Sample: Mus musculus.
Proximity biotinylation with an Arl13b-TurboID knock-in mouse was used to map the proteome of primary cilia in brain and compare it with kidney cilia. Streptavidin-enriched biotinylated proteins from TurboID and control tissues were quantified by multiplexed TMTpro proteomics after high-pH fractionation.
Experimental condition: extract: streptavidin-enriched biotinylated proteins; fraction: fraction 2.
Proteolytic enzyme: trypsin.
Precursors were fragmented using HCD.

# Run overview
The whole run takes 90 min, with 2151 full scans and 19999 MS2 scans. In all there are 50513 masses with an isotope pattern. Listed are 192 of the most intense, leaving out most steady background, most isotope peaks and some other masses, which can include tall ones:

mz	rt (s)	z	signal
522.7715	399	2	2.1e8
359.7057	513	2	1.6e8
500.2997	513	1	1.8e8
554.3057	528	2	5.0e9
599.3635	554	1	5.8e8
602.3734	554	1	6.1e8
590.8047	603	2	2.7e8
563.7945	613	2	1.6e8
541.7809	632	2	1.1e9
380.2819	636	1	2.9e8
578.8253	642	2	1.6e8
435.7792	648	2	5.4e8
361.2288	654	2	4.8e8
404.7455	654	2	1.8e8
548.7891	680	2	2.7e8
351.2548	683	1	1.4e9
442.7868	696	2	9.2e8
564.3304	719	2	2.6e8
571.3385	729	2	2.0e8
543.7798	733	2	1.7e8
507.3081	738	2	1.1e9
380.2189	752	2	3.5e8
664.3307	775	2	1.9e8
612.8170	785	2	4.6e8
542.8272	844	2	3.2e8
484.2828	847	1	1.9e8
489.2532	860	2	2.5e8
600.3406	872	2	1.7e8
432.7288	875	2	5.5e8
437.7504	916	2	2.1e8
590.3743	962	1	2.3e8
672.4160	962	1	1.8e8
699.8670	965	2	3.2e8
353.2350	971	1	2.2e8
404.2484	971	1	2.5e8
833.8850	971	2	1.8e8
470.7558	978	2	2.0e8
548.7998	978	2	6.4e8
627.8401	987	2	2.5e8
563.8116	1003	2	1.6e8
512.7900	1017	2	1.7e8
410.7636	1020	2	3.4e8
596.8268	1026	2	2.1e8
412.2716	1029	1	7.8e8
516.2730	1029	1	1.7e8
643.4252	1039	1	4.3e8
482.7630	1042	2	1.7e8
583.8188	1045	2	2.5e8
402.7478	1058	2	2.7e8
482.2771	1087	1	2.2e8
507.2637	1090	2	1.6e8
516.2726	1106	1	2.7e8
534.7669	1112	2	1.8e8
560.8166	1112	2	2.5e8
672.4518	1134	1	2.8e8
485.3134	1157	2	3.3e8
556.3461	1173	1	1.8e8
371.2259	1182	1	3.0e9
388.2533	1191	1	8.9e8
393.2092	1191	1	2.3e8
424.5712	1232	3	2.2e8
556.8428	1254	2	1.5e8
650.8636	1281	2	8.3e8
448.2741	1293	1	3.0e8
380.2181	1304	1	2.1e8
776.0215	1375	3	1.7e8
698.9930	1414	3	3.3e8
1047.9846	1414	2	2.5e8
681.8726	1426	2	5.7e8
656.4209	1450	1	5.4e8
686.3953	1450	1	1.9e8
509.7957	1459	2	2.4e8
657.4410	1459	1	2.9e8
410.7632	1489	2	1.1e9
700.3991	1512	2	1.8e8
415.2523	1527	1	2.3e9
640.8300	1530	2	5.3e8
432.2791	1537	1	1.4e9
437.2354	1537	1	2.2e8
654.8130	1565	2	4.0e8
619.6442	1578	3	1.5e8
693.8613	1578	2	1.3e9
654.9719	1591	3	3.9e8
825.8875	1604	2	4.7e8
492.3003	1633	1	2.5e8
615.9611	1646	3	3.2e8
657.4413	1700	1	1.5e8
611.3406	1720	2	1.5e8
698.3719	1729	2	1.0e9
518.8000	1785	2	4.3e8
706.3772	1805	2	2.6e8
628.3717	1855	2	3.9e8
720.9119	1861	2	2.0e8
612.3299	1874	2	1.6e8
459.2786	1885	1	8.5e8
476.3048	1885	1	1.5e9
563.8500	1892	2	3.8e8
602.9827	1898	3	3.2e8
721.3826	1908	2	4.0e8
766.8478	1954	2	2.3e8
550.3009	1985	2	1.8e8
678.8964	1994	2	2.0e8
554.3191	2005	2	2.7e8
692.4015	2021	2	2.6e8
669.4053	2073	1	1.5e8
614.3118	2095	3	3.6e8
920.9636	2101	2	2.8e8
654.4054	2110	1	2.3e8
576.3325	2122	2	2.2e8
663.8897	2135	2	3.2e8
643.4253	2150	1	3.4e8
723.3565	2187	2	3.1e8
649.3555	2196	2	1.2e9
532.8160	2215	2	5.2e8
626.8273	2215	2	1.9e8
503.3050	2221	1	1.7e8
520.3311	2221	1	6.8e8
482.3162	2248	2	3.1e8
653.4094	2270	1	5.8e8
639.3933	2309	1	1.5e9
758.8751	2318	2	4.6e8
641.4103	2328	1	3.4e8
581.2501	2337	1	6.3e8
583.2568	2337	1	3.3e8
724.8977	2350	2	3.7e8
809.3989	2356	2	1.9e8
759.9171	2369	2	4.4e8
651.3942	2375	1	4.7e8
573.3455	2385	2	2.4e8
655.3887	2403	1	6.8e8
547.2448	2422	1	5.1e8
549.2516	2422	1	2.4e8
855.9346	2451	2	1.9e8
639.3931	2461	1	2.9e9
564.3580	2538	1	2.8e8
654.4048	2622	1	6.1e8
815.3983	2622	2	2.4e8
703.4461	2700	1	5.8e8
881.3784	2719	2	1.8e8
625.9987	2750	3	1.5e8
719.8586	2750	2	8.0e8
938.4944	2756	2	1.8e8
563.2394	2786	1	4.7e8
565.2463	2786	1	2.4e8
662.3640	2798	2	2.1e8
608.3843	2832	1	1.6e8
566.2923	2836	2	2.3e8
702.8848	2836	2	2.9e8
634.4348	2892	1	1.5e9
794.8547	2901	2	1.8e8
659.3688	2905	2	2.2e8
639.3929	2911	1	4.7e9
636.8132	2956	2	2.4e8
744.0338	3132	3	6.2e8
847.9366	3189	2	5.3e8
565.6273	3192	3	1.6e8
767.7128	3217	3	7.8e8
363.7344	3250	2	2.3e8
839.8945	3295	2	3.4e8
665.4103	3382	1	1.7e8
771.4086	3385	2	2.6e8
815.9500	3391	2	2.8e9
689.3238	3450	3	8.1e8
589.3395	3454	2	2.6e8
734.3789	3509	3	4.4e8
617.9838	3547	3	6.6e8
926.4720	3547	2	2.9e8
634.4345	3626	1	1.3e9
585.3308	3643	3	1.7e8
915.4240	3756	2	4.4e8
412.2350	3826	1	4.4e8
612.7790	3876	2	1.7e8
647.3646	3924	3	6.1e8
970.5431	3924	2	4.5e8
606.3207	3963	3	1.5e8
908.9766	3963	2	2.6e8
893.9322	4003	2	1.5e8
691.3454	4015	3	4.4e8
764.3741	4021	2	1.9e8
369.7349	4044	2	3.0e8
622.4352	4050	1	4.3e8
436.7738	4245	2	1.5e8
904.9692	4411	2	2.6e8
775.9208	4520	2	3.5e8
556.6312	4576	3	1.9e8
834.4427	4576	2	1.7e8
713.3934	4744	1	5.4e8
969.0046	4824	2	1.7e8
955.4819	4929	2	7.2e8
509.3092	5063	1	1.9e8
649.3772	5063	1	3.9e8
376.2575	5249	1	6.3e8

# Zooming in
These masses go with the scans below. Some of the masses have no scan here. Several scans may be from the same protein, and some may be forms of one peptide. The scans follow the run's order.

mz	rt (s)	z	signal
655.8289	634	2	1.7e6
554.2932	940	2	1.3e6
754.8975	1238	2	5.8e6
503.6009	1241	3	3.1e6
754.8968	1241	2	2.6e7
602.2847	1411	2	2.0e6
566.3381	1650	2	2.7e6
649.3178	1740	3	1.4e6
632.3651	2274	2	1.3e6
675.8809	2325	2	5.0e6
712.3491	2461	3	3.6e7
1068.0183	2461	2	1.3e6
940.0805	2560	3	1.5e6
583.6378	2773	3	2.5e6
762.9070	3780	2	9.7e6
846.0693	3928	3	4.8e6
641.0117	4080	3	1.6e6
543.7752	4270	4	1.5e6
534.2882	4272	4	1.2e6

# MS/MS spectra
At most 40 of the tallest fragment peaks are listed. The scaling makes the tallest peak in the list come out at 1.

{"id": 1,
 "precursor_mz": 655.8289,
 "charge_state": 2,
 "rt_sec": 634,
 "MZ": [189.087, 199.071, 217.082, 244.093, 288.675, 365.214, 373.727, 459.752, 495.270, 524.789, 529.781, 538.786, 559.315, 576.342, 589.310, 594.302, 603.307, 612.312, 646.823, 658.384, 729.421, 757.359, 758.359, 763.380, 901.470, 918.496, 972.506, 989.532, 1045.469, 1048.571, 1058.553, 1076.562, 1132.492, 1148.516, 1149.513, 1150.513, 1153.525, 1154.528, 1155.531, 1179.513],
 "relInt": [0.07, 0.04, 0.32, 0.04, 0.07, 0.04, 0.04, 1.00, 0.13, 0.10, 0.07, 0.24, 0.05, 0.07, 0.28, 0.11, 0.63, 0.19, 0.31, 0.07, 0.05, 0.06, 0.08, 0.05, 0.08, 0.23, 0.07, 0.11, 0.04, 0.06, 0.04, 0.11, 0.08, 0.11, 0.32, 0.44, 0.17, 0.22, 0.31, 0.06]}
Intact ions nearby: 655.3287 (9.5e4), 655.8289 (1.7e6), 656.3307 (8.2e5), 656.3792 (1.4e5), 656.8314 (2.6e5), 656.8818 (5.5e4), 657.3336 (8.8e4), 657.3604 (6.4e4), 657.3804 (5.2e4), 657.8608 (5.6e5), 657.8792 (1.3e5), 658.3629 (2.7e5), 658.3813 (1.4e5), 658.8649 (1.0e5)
Putative peptide: (+304.21)-RDVAGDASES (99%)
Source protein: Sodium/potassium-transporting ATPase subunit alpha-3 (Atp1a3, Q6PIC6)
Fragment annotation: b2 576.342, b6 918.496, b6(2+) 459.752, b7 989.532, b7(2+) 495.270, b8 1076.562, b8(2+) 538.786, b9(2+) 603.307, y2-18 217.082, b2-17 559.315, b3-17 658.384, b4-17 729.421, b6-17 901.470, b7-17 972.506, b8-18 1058.553, b8-18(2+) 529.781, b9-18(2+) 594.302, a8 1048.571, parent-18(2+) 646.823, internal-AGD 244.093

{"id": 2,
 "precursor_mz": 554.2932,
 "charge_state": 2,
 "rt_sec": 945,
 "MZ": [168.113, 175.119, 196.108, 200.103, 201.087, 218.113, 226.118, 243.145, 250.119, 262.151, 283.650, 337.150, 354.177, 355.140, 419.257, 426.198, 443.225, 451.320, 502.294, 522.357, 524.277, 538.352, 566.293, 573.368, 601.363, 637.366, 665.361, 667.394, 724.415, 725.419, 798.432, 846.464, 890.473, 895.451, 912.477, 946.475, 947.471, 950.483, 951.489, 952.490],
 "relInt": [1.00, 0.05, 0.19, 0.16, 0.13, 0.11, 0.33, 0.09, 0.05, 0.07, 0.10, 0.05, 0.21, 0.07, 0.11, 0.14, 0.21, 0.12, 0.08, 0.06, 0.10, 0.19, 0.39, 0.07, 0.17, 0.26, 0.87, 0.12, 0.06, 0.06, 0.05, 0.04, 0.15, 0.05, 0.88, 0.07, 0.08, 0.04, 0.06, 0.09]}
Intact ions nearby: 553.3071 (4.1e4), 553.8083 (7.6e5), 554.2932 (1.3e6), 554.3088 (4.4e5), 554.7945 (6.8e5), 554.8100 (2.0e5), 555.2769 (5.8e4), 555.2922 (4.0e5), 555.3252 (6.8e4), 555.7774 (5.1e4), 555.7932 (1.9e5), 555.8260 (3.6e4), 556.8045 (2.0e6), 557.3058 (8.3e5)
Putative peptide: (+304.21)-NM(+15.99)VPQQA (95%)
Source protein: Sodium/potassium-transporting ATPase subunit alpha-3 (Atp1a3, Q6PIC6) (or a close relative)
Fragment annotation: y2 218.113, y4 443.225, b1 419.257, b2 566.293, b3 665.361, b5 890.473, y2-18 200.103, y2-17 201.087, y4-17 426.198, b2-64 502.294, b3-64 601.363, a3 637.366, internal-PQQ 354.177

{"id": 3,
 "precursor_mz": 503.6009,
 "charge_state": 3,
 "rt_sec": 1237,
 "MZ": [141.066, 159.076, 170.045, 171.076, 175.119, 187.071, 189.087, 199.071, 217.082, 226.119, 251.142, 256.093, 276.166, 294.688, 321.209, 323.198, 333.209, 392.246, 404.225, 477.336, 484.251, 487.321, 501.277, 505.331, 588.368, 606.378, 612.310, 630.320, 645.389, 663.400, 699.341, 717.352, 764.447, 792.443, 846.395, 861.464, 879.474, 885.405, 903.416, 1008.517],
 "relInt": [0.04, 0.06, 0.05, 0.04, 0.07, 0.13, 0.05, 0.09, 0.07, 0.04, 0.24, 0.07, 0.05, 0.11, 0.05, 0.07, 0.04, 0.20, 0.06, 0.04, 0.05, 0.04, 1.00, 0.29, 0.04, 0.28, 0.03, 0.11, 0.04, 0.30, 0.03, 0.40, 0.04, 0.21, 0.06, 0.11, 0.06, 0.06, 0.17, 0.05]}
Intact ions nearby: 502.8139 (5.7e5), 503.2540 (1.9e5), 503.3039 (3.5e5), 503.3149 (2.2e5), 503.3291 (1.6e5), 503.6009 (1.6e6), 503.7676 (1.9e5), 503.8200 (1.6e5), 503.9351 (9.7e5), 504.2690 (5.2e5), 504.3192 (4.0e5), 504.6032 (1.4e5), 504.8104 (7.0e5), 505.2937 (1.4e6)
Putative peptide: (+304.21)-SLTGESEPQTR (99%)
Source protein: Sodium/potassium-transporting ATPase subunit alpha-3 (Atp1a3, Q6PIC6) (or a close relative)
Fragment annotation: y1 175.119, y2 276.166, y3 404.225, y4 501.277, y4(2+) 251.142, y5 630.320, y6 717.352, y7 846.395, y8 903.416, b1 392.246, b2 505.331, b3 606.378, b4 663.400, b5 792.443, b6 879.474, b7 1008.517, y4-17 484.251, y5-18 612.310, y6-18 699.341, y8-18 885.405, b2-18 487.321, b3-18 588.368, b4-18 645.389, b6-18 861.464, a2 477.336, a5 764.447, internal-TG-18 141.066, internal-TG 159.076, internal-GE 187.071, internal-ES-28 189.087, internal-ES-18 199.071, internal-ES 217.082, internal-PQ 226.119

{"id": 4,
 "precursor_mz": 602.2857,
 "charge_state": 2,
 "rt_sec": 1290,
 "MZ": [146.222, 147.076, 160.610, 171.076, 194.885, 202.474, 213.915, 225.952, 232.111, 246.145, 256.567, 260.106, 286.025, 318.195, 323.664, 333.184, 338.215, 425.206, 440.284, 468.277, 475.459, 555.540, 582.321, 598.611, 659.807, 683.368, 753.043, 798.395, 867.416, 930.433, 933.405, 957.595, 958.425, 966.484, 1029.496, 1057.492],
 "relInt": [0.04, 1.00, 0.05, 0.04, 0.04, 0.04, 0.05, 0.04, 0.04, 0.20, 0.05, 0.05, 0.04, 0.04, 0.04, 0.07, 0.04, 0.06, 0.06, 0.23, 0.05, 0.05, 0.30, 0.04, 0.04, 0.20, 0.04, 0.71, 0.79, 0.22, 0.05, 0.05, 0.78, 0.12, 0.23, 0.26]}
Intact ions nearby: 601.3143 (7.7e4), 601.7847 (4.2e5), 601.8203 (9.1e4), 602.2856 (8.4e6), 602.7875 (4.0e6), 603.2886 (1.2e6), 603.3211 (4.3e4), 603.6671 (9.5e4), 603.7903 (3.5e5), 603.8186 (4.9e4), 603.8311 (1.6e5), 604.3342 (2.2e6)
Putative peptide: (+304.21)-YNTDC(+57.02)VQ (99%)
Source protein: Sodium/potassium-transporting ATPase subunit alpha-3 (Atp1a3, Q6PIC6)
Fragment annotation: y1 147.076, y2 246.145, b1 468.277, b2 582.321, b3 683.368, b4 798.395, b5 958.425, b6 1057.492, a1 440.284, a5 930.433, a6 1029.496, internal-C(+57.02)V-28 232.111, internal-C(+57.02)V 260.106

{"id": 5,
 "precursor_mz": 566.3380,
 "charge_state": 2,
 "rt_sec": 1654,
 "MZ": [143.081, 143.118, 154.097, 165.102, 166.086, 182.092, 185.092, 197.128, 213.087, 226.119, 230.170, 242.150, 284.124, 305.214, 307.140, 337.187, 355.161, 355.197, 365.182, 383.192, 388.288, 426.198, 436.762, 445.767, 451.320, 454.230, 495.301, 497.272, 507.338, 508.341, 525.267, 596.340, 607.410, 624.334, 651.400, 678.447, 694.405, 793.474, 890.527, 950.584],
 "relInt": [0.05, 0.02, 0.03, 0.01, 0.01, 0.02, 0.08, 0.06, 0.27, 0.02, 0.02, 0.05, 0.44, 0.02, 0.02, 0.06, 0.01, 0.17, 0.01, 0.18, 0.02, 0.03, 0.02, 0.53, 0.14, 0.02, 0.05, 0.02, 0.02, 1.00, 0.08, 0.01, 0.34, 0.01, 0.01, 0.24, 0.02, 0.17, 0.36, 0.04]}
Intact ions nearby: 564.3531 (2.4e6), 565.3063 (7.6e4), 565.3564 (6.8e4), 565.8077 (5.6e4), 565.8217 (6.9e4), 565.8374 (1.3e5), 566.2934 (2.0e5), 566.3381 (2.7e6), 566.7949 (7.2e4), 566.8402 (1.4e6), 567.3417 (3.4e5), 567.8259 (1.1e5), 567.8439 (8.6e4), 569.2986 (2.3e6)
Putative peptide: AAVPDAVGK(+304.21) (99%)
Source protein: Sodium/potassium-transporting ATPase subunit alpha-3 (Atp1a3, Q6PIC6) (or a close relative)
Fragment annotation: y1 451.320, y2 508.341, y3 607.410, y4 678.447, y5 793.474, y6 890.527, y6(2+) 445.767, y7(2+) 495.301, b2 143.081, b3 242.150, b5 454.230, b6 525.267, b7 624.334, y6-18(2+) 436.762, a6 497.272, a7 596.340, internal-PD-28 185.092, internal-VP 197.128, internal-PD 213.087, internal-PDA 284.124, internal-AVPD 383.192, tag ion 305.214

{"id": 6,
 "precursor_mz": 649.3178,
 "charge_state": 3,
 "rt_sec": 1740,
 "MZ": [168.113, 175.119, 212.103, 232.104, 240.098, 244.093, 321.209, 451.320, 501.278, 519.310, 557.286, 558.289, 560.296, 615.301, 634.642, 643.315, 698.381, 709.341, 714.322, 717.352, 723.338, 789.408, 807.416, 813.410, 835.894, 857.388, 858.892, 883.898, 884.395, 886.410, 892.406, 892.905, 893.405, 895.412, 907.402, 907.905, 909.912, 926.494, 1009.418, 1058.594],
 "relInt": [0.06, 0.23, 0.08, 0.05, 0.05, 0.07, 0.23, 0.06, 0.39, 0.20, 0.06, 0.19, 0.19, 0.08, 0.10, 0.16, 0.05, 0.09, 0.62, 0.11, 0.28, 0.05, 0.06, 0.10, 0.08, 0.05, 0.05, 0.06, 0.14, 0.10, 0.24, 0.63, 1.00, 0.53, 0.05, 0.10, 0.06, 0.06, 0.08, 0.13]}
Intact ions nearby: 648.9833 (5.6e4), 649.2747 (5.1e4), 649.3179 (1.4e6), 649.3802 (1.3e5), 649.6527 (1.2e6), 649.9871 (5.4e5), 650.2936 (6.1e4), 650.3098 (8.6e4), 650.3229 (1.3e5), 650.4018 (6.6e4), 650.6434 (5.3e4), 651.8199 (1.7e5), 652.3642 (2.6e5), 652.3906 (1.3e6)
Putative peptide: (+304.21)-VDNSSLTGESEPQTR + a sodium ion in place of a proton (+21.982 Da) (site open) (40%)
Source protein: Sodium/potassium-transporting ATPase subunit alpha-3 (Atp1a3, Q6PIC6) (or a close relative), if the peptide is right
Fragment annotation: y1 175.119, y4 501.278, y6 717.352, y13(2+) 714.322, b2 519.310, b5 807.416, y9-17 1009.418, b5-18 789.408, parent-18(3+) 643.315

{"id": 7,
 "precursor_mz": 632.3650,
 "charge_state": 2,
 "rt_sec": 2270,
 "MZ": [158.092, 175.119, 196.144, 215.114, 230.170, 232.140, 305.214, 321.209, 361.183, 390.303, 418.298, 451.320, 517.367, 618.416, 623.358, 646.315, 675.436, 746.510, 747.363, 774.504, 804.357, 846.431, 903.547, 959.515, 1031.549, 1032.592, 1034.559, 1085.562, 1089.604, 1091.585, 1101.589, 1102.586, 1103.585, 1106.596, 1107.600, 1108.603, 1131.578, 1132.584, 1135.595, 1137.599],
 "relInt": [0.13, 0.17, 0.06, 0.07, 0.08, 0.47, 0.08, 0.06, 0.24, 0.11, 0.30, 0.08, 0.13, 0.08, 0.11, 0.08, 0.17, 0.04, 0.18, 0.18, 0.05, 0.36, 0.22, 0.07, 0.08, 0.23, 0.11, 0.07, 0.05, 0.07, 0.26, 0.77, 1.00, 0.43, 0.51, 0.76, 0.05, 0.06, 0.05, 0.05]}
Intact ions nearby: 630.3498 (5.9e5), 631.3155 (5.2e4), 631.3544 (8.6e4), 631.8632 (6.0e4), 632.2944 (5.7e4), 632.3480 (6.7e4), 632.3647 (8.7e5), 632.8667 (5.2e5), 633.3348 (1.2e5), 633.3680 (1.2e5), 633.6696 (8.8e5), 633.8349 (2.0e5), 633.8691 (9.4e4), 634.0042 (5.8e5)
Putative peptide: (+304.21)-IVTGVEEGR (99%)
Source protein: Sodium/potassium-transporting ATPase subunit alpha-3 (Atp1a3, Q6PIC6) (or a close relative)
Fragment annotation: y1 175.119, y2 232.140, y3 361.183, y6 646.315, y7 747.363, y8 846.431, b1 418.298, b2 517.367, b3 618.416, b4 675.436, b5 774.504, b6 903.547, b7 1032.592, b8 1089.604, y1-17 158.092, y2-17 215.114, a1 390.303, a5 746.510, parent-18(2+) 623.358, tag ion 305.214

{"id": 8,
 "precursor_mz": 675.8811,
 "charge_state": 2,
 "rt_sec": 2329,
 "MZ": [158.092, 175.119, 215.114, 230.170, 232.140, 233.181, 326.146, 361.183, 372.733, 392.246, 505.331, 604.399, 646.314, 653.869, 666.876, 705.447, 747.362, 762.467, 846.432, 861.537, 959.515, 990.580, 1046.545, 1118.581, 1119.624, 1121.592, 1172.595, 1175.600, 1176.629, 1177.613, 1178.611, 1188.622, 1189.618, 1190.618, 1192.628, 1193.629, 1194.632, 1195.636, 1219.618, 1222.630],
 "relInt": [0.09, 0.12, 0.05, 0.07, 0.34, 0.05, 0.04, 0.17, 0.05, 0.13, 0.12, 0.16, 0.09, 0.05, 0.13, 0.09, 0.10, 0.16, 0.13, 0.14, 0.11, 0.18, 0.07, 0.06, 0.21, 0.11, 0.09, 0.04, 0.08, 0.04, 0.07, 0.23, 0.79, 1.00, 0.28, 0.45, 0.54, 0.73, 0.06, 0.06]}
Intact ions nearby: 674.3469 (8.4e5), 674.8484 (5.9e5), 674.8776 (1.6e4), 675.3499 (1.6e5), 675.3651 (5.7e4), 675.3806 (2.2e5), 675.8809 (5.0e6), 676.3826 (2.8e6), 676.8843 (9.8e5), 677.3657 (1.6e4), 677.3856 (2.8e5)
Against scan 7, the neutral mass is about 87.03 Da heavier. The peaks in common include that scan's y1, y2, y3, y6, y7 and y8. Moved by the same mass: scan 7's b1 to 505.331 (b2 here), b2 to 604.399 (b3 here), b3 to 705.447 (b4 here), b4 to 762.467 (b5 here), b5 to 861.537 (b6 here).
Putative peptide: (+304.21)-SIVTGVEEGR (99%)
Source protein: Sodium/potassium-transporting ATPase subunit alpha-3 (Atp1a3, Q6PIC6) (or a close relative)
Fragment annotation: y1 175.119, y2 232.140, y3 361.183, y6 646.314, y7 747.362, y8 846.432, y9 959.515, b1 392.246, b2 505.331, b3 604.399, b4 705.447, b5 762.467, b6 861.537, b7 990.580, b8 1119.624, y1-17 158.092, y2-17 215.114, parent-18(2+) 666.876

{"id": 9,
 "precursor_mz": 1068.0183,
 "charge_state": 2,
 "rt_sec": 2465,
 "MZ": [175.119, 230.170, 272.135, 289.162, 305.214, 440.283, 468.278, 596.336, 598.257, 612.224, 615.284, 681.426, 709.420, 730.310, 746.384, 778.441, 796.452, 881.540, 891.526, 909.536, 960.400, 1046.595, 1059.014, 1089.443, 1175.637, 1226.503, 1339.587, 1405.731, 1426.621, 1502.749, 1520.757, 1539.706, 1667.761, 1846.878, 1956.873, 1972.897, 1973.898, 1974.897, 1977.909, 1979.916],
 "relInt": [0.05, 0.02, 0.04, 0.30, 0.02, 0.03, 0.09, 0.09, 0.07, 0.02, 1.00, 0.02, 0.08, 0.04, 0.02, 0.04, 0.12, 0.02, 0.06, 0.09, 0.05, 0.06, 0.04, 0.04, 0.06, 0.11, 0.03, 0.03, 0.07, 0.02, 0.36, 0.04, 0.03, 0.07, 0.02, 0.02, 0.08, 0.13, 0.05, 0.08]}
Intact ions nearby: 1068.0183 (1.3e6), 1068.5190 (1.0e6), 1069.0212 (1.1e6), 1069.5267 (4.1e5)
Putative peptide: (+304.21)-YQLSIHETEDPNDNR (99%)
Source protein: Sodium/potassium-transporting ATPase subunit alpha-3 (Atp1a3, Q6PIC6)
Fragment annotation: y1 175.119, y2 289.162, y5 615.284, y6 730.310, y8 960.400, y9 1089.443, y10 1226.503, y11 1339.587, y12 1426.621, y13 1539.706, y14 1667.761, b1 468.278, b2 596.336, b3 709.420, b4 796.452, b5 909.536, b6 1046.595, b7 1175.637, b9 1405.731, b10 1520.757, b13 1846.878, y2-17 272.135, y5-17 598.257, b4-18 778.441, b5-18 891.526, b10-18 1502.749, a1 440.283, a3 681.426, a5 881.540, parent-18(2+) 1059.014, tag ion 305.214

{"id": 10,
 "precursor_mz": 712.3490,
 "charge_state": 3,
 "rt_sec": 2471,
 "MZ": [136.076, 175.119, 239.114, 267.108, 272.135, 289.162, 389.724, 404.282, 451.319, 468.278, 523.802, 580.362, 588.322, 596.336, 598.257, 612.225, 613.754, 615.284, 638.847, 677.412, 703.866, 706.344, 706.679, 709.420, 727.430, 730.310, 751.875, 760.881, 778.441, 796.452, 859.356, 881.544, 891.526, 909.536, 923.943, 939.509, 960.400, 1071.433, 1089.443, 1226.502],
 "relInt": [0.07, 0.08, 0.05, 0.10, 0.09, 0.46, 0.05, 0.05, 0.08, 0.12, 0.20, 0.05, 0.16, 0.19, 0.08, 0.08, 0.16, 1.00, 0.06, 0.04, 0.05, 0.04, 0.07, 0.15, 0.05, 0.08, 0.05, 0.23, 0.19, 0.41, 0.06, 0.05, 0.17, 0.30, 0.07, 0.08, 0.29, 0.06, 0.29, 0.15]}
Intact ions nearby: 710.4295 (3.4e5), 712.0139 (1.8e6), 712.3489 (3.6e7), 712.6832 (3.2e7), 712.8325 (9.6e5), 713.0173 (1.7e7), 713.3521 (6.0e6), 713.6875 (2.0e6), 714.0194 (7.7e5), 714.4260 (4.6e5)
The same neutral mass as scan 9, in a different charge state and at about the same time. Shared peaks include that scan's b5, y1, y2, y5, y6, y8, y9 and y10.
Putative peptide: (+304.21)-YQLSIHETEDPNDNR (99%)
Source protein: Sodium/potassium-transporting ATPase subunit alpha-3 (Atp1a3, Q6PIC6)
Fragment annotation: y1 175.119, y2 289.162, y5 615.284, y6 730.310, y7 859.356, y8 960.400, y9 1089.443, y10 1226.502, y10(2+) 613.754, b1 468.278, b2 596.336, b3 709.420, b4 796.452, b5 909.536, b6(2+) 523.802, b7(2+) 588.322, b8(2+) 638.847, b10(2+) 760.881, b13(2+) 923.943, y2-17 272.135, y5-17 598.257, y9-18 1071.433, b4-18 778.441, b5-18 891.526, b10-18(2+) 751.875, a5 881.544, parent-18(3+) 706.344, parent-17(3+) 706.679, internal-HE-28 239.114, internal-HE 267.108, immonium Y 136.076

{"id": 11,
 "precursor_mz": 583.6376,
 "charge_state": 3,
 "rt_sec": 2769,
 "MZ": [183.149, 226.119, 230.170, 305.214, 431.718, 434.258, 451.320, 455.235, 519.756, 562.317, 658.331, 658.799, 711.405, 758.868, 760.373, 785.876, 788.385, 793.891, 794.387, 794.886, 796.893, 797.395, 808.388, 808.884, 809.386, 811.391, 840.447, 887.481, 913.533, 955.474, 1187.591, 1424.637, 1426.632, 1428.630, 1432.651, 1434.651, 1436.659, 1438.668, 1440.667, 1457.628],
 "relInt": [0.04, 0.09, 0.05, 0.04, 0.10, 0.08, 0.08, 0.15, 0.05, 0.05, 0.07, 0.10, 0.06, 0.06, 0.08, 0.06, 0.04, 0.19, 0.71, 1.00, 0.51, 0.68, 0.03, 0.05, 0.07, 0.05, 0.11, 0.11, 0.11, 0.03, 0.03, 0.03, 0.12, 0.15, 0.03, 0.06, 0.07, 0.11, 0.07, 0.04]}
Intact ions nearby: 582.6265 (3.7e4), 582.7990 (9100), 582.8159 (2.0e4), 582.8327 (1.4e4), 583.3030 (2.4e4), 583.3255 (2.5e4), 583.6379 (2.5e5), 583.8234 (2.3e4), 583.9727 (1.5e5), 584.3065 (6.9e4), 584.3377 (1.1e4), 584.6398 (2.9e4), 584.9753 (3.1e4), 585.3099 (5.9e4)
Putative peptide: (+304.21)-EQPLDEEMK(+304.21) and a sodium ion in place of a proton (+21.982 Da), position not fixed by the fragments (40%)
Source protein: Sodium/potassium-transporting ATPase subunit alpha-3 (Atp1a3, Q6PIC6), if the peptide is right
Fragment annotation: y1 451.320, y3 711.405, y4(2+) 431.718, y7 1187.591, y8(2+) 658.331, b1 434.258, b2 562.317, b5 887.481, tag ion 305.214

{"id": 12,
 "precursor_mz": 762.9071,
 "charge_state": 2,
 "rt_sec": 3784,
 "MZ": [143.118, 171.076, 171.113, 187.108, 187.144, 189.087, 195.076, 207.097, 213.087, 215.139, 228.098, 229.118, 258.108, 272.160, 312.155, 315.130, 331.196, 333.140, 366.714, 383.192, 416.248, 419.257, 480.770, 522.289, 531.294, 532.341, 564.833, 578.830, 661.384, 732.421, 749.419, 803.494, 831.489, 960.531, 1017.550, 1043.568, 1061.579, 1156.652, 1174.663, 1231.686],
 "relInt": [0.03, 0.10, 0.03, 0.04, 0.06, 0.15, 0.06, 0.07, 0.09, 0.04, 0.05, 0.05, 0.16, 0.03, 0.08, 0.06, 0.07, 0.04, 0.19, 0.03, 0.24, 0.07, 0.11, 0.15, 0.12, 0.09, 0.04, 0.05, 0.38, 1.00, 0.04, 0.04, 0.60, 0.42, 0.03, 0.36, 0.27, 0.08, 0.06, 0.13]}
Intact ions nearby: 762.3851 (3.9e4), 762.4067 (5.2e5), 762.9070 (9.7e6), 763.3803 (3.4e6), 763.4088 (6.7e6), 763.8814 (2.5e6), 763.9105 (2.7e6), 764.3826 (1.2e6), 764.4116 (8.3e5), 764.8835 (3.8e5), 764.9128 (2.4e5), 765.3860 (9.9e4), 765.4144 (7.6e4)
Putative peptide: (+304.21)-NLEAVETLGSTS (99%)
Source protein: Sodium/potassium-transporting ATPase subunit alpha-3 (Atp1a3, Q6PIC6) (or a close relative)
Fragment annotation: y2 207.097, b1 419.257, b2 532.341, b3 661.384, b4 732.421, b5 831.489, b6 960.531, b7 1061.579, b8 1174.663, b9 1231.686, y2-18 189.087, y4-18 333.140, b7-18 1043.568, b8-18 1156.652, a5 803.494, internal-AV-28 143.118, internal-AV 171.113, internal-TL-28 187.144, internal-TL 215.139, internal-VE 229.118, internal-TLG 272.160

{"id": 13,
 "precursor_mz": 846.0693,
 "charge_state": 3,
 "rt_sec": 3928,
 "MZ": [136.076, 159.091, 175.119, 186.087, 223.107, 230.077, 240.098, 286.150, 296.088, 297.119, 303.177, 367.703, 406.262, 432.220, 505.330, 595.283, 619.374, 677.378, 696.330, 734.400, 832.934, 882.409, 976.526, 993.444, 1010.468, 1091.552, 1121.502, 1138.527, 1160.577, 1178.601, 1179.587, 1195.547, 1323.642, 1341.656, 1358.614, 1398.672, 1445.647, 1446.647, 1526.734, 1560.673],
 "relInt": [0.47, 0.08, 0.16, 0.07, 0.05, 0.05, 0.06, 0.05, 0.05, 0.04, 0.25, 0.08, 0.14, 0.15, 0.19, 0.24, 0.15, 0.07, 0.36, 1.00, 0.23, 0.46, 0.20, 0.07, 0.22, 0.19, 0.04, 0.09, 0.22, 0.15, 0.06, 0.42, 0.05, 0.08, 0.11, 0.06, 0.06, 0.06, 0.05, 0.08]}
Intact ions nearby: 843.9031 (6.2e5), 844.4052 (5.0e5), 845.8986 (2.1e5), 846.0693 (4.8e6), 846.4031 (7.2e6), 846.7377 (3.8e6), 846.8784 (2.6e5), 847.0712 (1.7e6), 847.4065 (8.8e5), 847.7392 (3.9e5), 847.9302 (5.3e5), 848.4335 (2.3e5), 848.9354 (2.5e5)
Putative peptide: (+304.21)-TVNDLEDSYGQQWTYEQR (99%)
Source protein: Sodium/potassium-transporting ATPase subunit alpha-3 (Atp1a3, Q6PIC6)
Fragment annotation: y1 175.119, y2 303.177, y3 432.220, y4 595.283, y5 696.330, y6 882.409, y7 1010.468, y8 1138.527, y9 1195.547, y10 1358.614, y11 1445.647, y12 1560.673, b1 406.262, b2 505.330, b3 619.374, b4 734.400, b6 976.526, b7 1091.552, b9 1341.656, b10 1398.672, b11 1526.734, y2-17 286.150, y7-17 993.444, y8-17 1121.502, b8-18 1160.577, b9-18 1323.642, internal-GQ 186.087, internal-ND 230.077, immonium Y 136.076, immonium W 159.091, y11 13C 1446.647

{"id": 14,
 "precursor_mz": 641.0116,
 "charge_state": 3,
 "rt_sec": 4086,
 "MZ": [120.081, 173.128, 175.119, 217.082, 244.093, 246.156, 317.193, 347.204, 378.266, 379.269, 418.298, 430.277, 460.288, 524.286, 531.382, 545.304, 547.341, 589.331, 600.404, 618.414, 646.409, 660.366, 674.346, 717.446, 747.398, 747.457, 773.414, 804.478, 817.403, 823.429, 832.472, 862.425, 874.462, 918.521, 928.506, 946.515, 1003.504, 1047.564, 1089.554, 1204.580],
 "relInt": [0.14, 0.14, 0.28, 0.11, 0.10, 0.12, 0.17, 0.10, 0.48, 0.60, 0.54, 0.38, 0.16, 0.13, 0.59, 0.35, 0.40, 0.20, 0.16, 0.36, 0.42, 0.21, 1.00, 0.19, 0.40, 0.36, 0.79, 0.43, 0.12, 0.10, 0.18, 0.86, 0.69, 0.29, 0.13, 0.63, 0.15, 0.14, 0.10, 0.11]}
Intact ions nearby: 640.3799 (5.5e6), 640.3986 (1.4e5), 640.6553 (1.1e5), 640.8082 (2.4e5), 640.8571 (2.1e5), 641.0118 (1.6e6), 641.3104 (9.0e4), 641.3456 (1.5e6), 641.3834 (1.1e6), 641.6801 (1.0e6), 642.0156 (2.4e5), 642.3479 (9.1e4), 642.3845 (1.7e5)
Putative peptide: (+304.21)-IISEGNETVEDIAAR (99%)
Source protein: Sodium/potassium-transporting ATPase subunit alpha-3 (Atp1a3, Q6PIC6) (or a close relative)
Fragment annotation: y1 175.119, y2 246.156, y3 317.193, y4 430.277, y5 545.304, y6 674.346, y7 773.414, y8 874.462, y9 1003.504, b1 418.298, b2 531.382, b3 618.414, b4 747.457, b5 804.478, b6 918.521, b7 1047.564, b3-18 600.404, internal-SE 217.082, internal-NE 244.093

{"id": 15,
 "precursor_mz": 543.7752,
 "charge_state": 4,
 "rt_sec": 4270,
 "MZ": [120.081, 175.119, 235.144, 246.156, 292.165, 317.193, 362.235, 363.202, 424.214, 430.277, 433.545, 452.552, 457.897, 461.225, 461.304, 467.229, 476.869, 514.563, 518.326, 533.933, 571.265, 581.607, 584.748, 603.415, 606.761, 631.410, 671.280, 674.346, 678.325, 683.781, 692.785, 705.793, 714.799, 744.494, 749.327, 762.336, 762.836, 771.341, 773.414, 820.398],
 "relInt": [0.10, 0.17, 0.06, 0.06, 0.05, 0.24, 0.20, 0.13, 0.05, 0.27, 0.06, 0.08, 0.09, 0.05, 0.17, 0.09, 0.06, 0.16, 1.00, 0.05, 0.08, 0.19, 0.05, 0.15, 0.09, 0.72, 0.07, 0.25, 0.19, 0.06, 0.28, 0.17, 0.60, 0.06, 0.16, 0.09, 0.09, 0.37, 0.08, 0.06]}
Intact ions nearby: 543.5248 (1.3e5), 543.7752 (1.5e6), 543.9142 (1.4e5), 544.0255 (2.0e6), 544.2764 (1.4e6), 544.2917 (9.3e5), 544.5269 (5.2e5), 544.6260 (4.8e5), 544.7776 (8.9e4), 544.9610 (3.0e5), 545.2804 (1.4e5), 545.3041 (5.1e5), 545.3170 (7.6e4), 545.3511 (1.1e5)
Relative to scan 14, this peptide measures about 251.06 Da heavier. Shared peaks include scan 14's y1, y2, y3, y4, y6 and y7.
Putative peptide: (+304.21)-GVGIISEGNETVEDIAAR, carrying a calcium ion in place of two protons (+37.947 Da) at an undetermined site (90%)
Source protein: Sodium/potassium-transporting ATPase subunit alpha-3 (Atp1a3, Q6PIC6) (or a close relative)
Fragment annotation: y1 175.119, y2 246.156, y3 317.193, y4 430.277, y6 674.346, y7 773.414, y12(2+) 671.280, y13(2+) 714.799, y14(2+) 771.341, b1 362.235, b2 461.304, b3 518.326, b4 631.410, b5 744.494, y13-18(2+) 705.793, y14-18(2+) 762.336, a4 603.415, y14-18(2+) 13C 762.836

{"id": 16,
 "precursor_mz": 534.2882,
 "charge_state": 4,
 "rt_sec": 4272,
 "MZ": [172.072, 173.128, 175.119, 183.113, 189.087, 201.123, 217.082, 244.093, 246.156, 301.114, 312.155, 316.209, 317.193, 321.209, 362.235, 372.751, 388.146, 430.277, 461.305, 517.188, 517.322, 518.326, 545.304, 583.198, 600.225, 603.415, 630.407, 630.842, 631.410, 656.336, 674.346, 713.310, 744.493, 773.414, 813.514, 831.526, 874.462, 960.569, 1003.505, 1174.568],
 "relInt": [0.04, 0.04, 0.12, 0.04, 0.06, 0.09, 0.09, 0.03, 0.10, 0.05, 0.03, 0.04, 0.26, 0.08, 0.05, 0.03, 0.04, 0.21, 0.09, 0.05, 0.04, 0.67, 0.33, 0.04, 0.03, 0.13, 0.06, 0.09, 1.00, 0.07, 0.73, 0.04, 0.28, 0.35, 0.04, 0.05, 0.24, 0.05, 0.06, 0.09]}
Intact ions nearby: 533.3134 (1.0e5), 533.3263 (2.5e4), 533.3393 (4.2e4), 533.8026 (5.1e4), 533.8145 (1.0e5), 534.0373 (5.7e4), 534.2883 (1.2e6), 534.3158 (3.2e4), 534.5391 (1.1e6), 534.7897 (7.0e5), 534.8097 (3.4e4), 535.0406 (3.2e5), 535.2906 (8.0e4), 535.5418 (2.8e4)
Compared with scan 15, this peptide measures about 37.95 Da lighter. The peaks in common include that scan's b4, b5, y1, y2, y3, y4, y6 and y7.
Putative peptide: (+304.21)-GVGIISEGNETVEDIAAR (99%)
Source protein: Sodium/potassium-transporting ATPase subunit alpha-3 (Atp1a3, Q6PIC6) (or a close relative)
Fragment annotation: y1 175.119, y2 246.156, y3 317.193, y4 430.277, y5 545.304, y6 674.346, y7 773.414, y8 874.462, y9 1003.505, y11 1174.568, b1 362.235, b2 461.305, b3 518.326, b4 631.410, b5 744.493, b6 831.526, b7 960.569, y6-18 656.336, b6-18 813.514, a4 603.415, internal-GN 172.072, internal-IS-28 173.128, internal-IS-18 183.113, internal-SE-28 189.087, internal-IS 201.123, internal-SE 217.082, internal-NE 244.093, internal-EGN 301.114, internal-SEGN 388.146

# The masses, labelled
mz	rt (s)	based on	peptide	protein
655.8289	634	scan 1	(+304.21)-RDVAGDASES	Atp1a3
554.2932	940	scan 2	(+304.21)-NM(+15.99)VPQQA	Atp1a3 (or a close relative)
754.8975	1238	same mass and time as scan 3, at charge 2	(+304.21)-SLTGESEPQTR	Atp1a3 (or a close relative)
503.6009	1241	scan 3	(+304.21)-SLTGESEPQTR	Atp1a3 (or a close relative)
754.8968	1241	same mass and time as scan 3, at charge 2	(+304.21)-SLTGESEPQTR	Atp1a3 (or a close relative)
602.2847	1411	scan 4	(+304.21)-YNTDC(+57.02)VQ	Atp1a3
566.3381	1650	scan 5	AAVPDAVGK(+304.21)	Atp1a3 (or a close relative)
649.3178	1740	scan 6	(+304.21)-VDNSSLTGESEPQTR and a sodium ion in place of a proton (+21.982 Da), position not fixed by the fragments (only a guess)	Atp1a3 (or a close relative), if the peptide is right
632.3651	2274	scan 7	(+304.21)-IVTGVEEGR	Atp1a3 (or a close relative)
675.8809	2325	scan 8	(+304.21)-SIVTGVEEGR	Atp1a3 (or a close relative)
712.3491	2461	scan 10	(+304.21)-YQLSIHETEDPNDNR	Atp1a3
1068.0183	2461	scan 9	(+304.21)-YQLSIHETEDPNDNR	Atp1a3
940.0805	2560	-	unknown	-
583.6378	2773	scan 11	(+304.21)-EQPLDEEMK(+304.21) plus a sodium ion in place of a proton (+21.982 Da), site not determined (only a guess)	Atp1a3, if the peptide is right
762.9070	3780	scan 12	(+304.21)-NLEAVETLGSTS	Atp1a3 (or a close relative)
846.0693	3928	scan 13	(+304.21)-TVNDLEDSYGQQWTYEQR	Atp1a3
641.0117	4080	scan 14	(+304.21)-IISEGNETVEDIAAR	Atp1a3 (or a close relative)
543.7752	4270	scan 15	(+304.21)-GVGIISEGNETVEDIAAR with a calcium ion in place of two protons (+37.947 Da) (unlocalised)	Atp1a3 (or a close relative)
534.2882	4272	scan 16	(+304.21)-GVGIISEGNETVEDIAAR	Atp1a3 (or a close relative)

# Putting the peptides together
- Scans 1, 2, 3, 4, 5, 7, 8, 9, 10, 12, 13, 14, 15 and 16: 12 peptides of Sodium/potassium-transporting ATPase subunit alpha-3 (Atp1a3, Q6PIC6). These scans cover residues 45-51, 153-159, 207-217, 350-361, 435-444, 478-492, 587-595, 620-637, 747-756 and 884-901 of its 1013 residues. 8 of the peptides could also come from a close relative. Scans 6 and 11 may belong here too.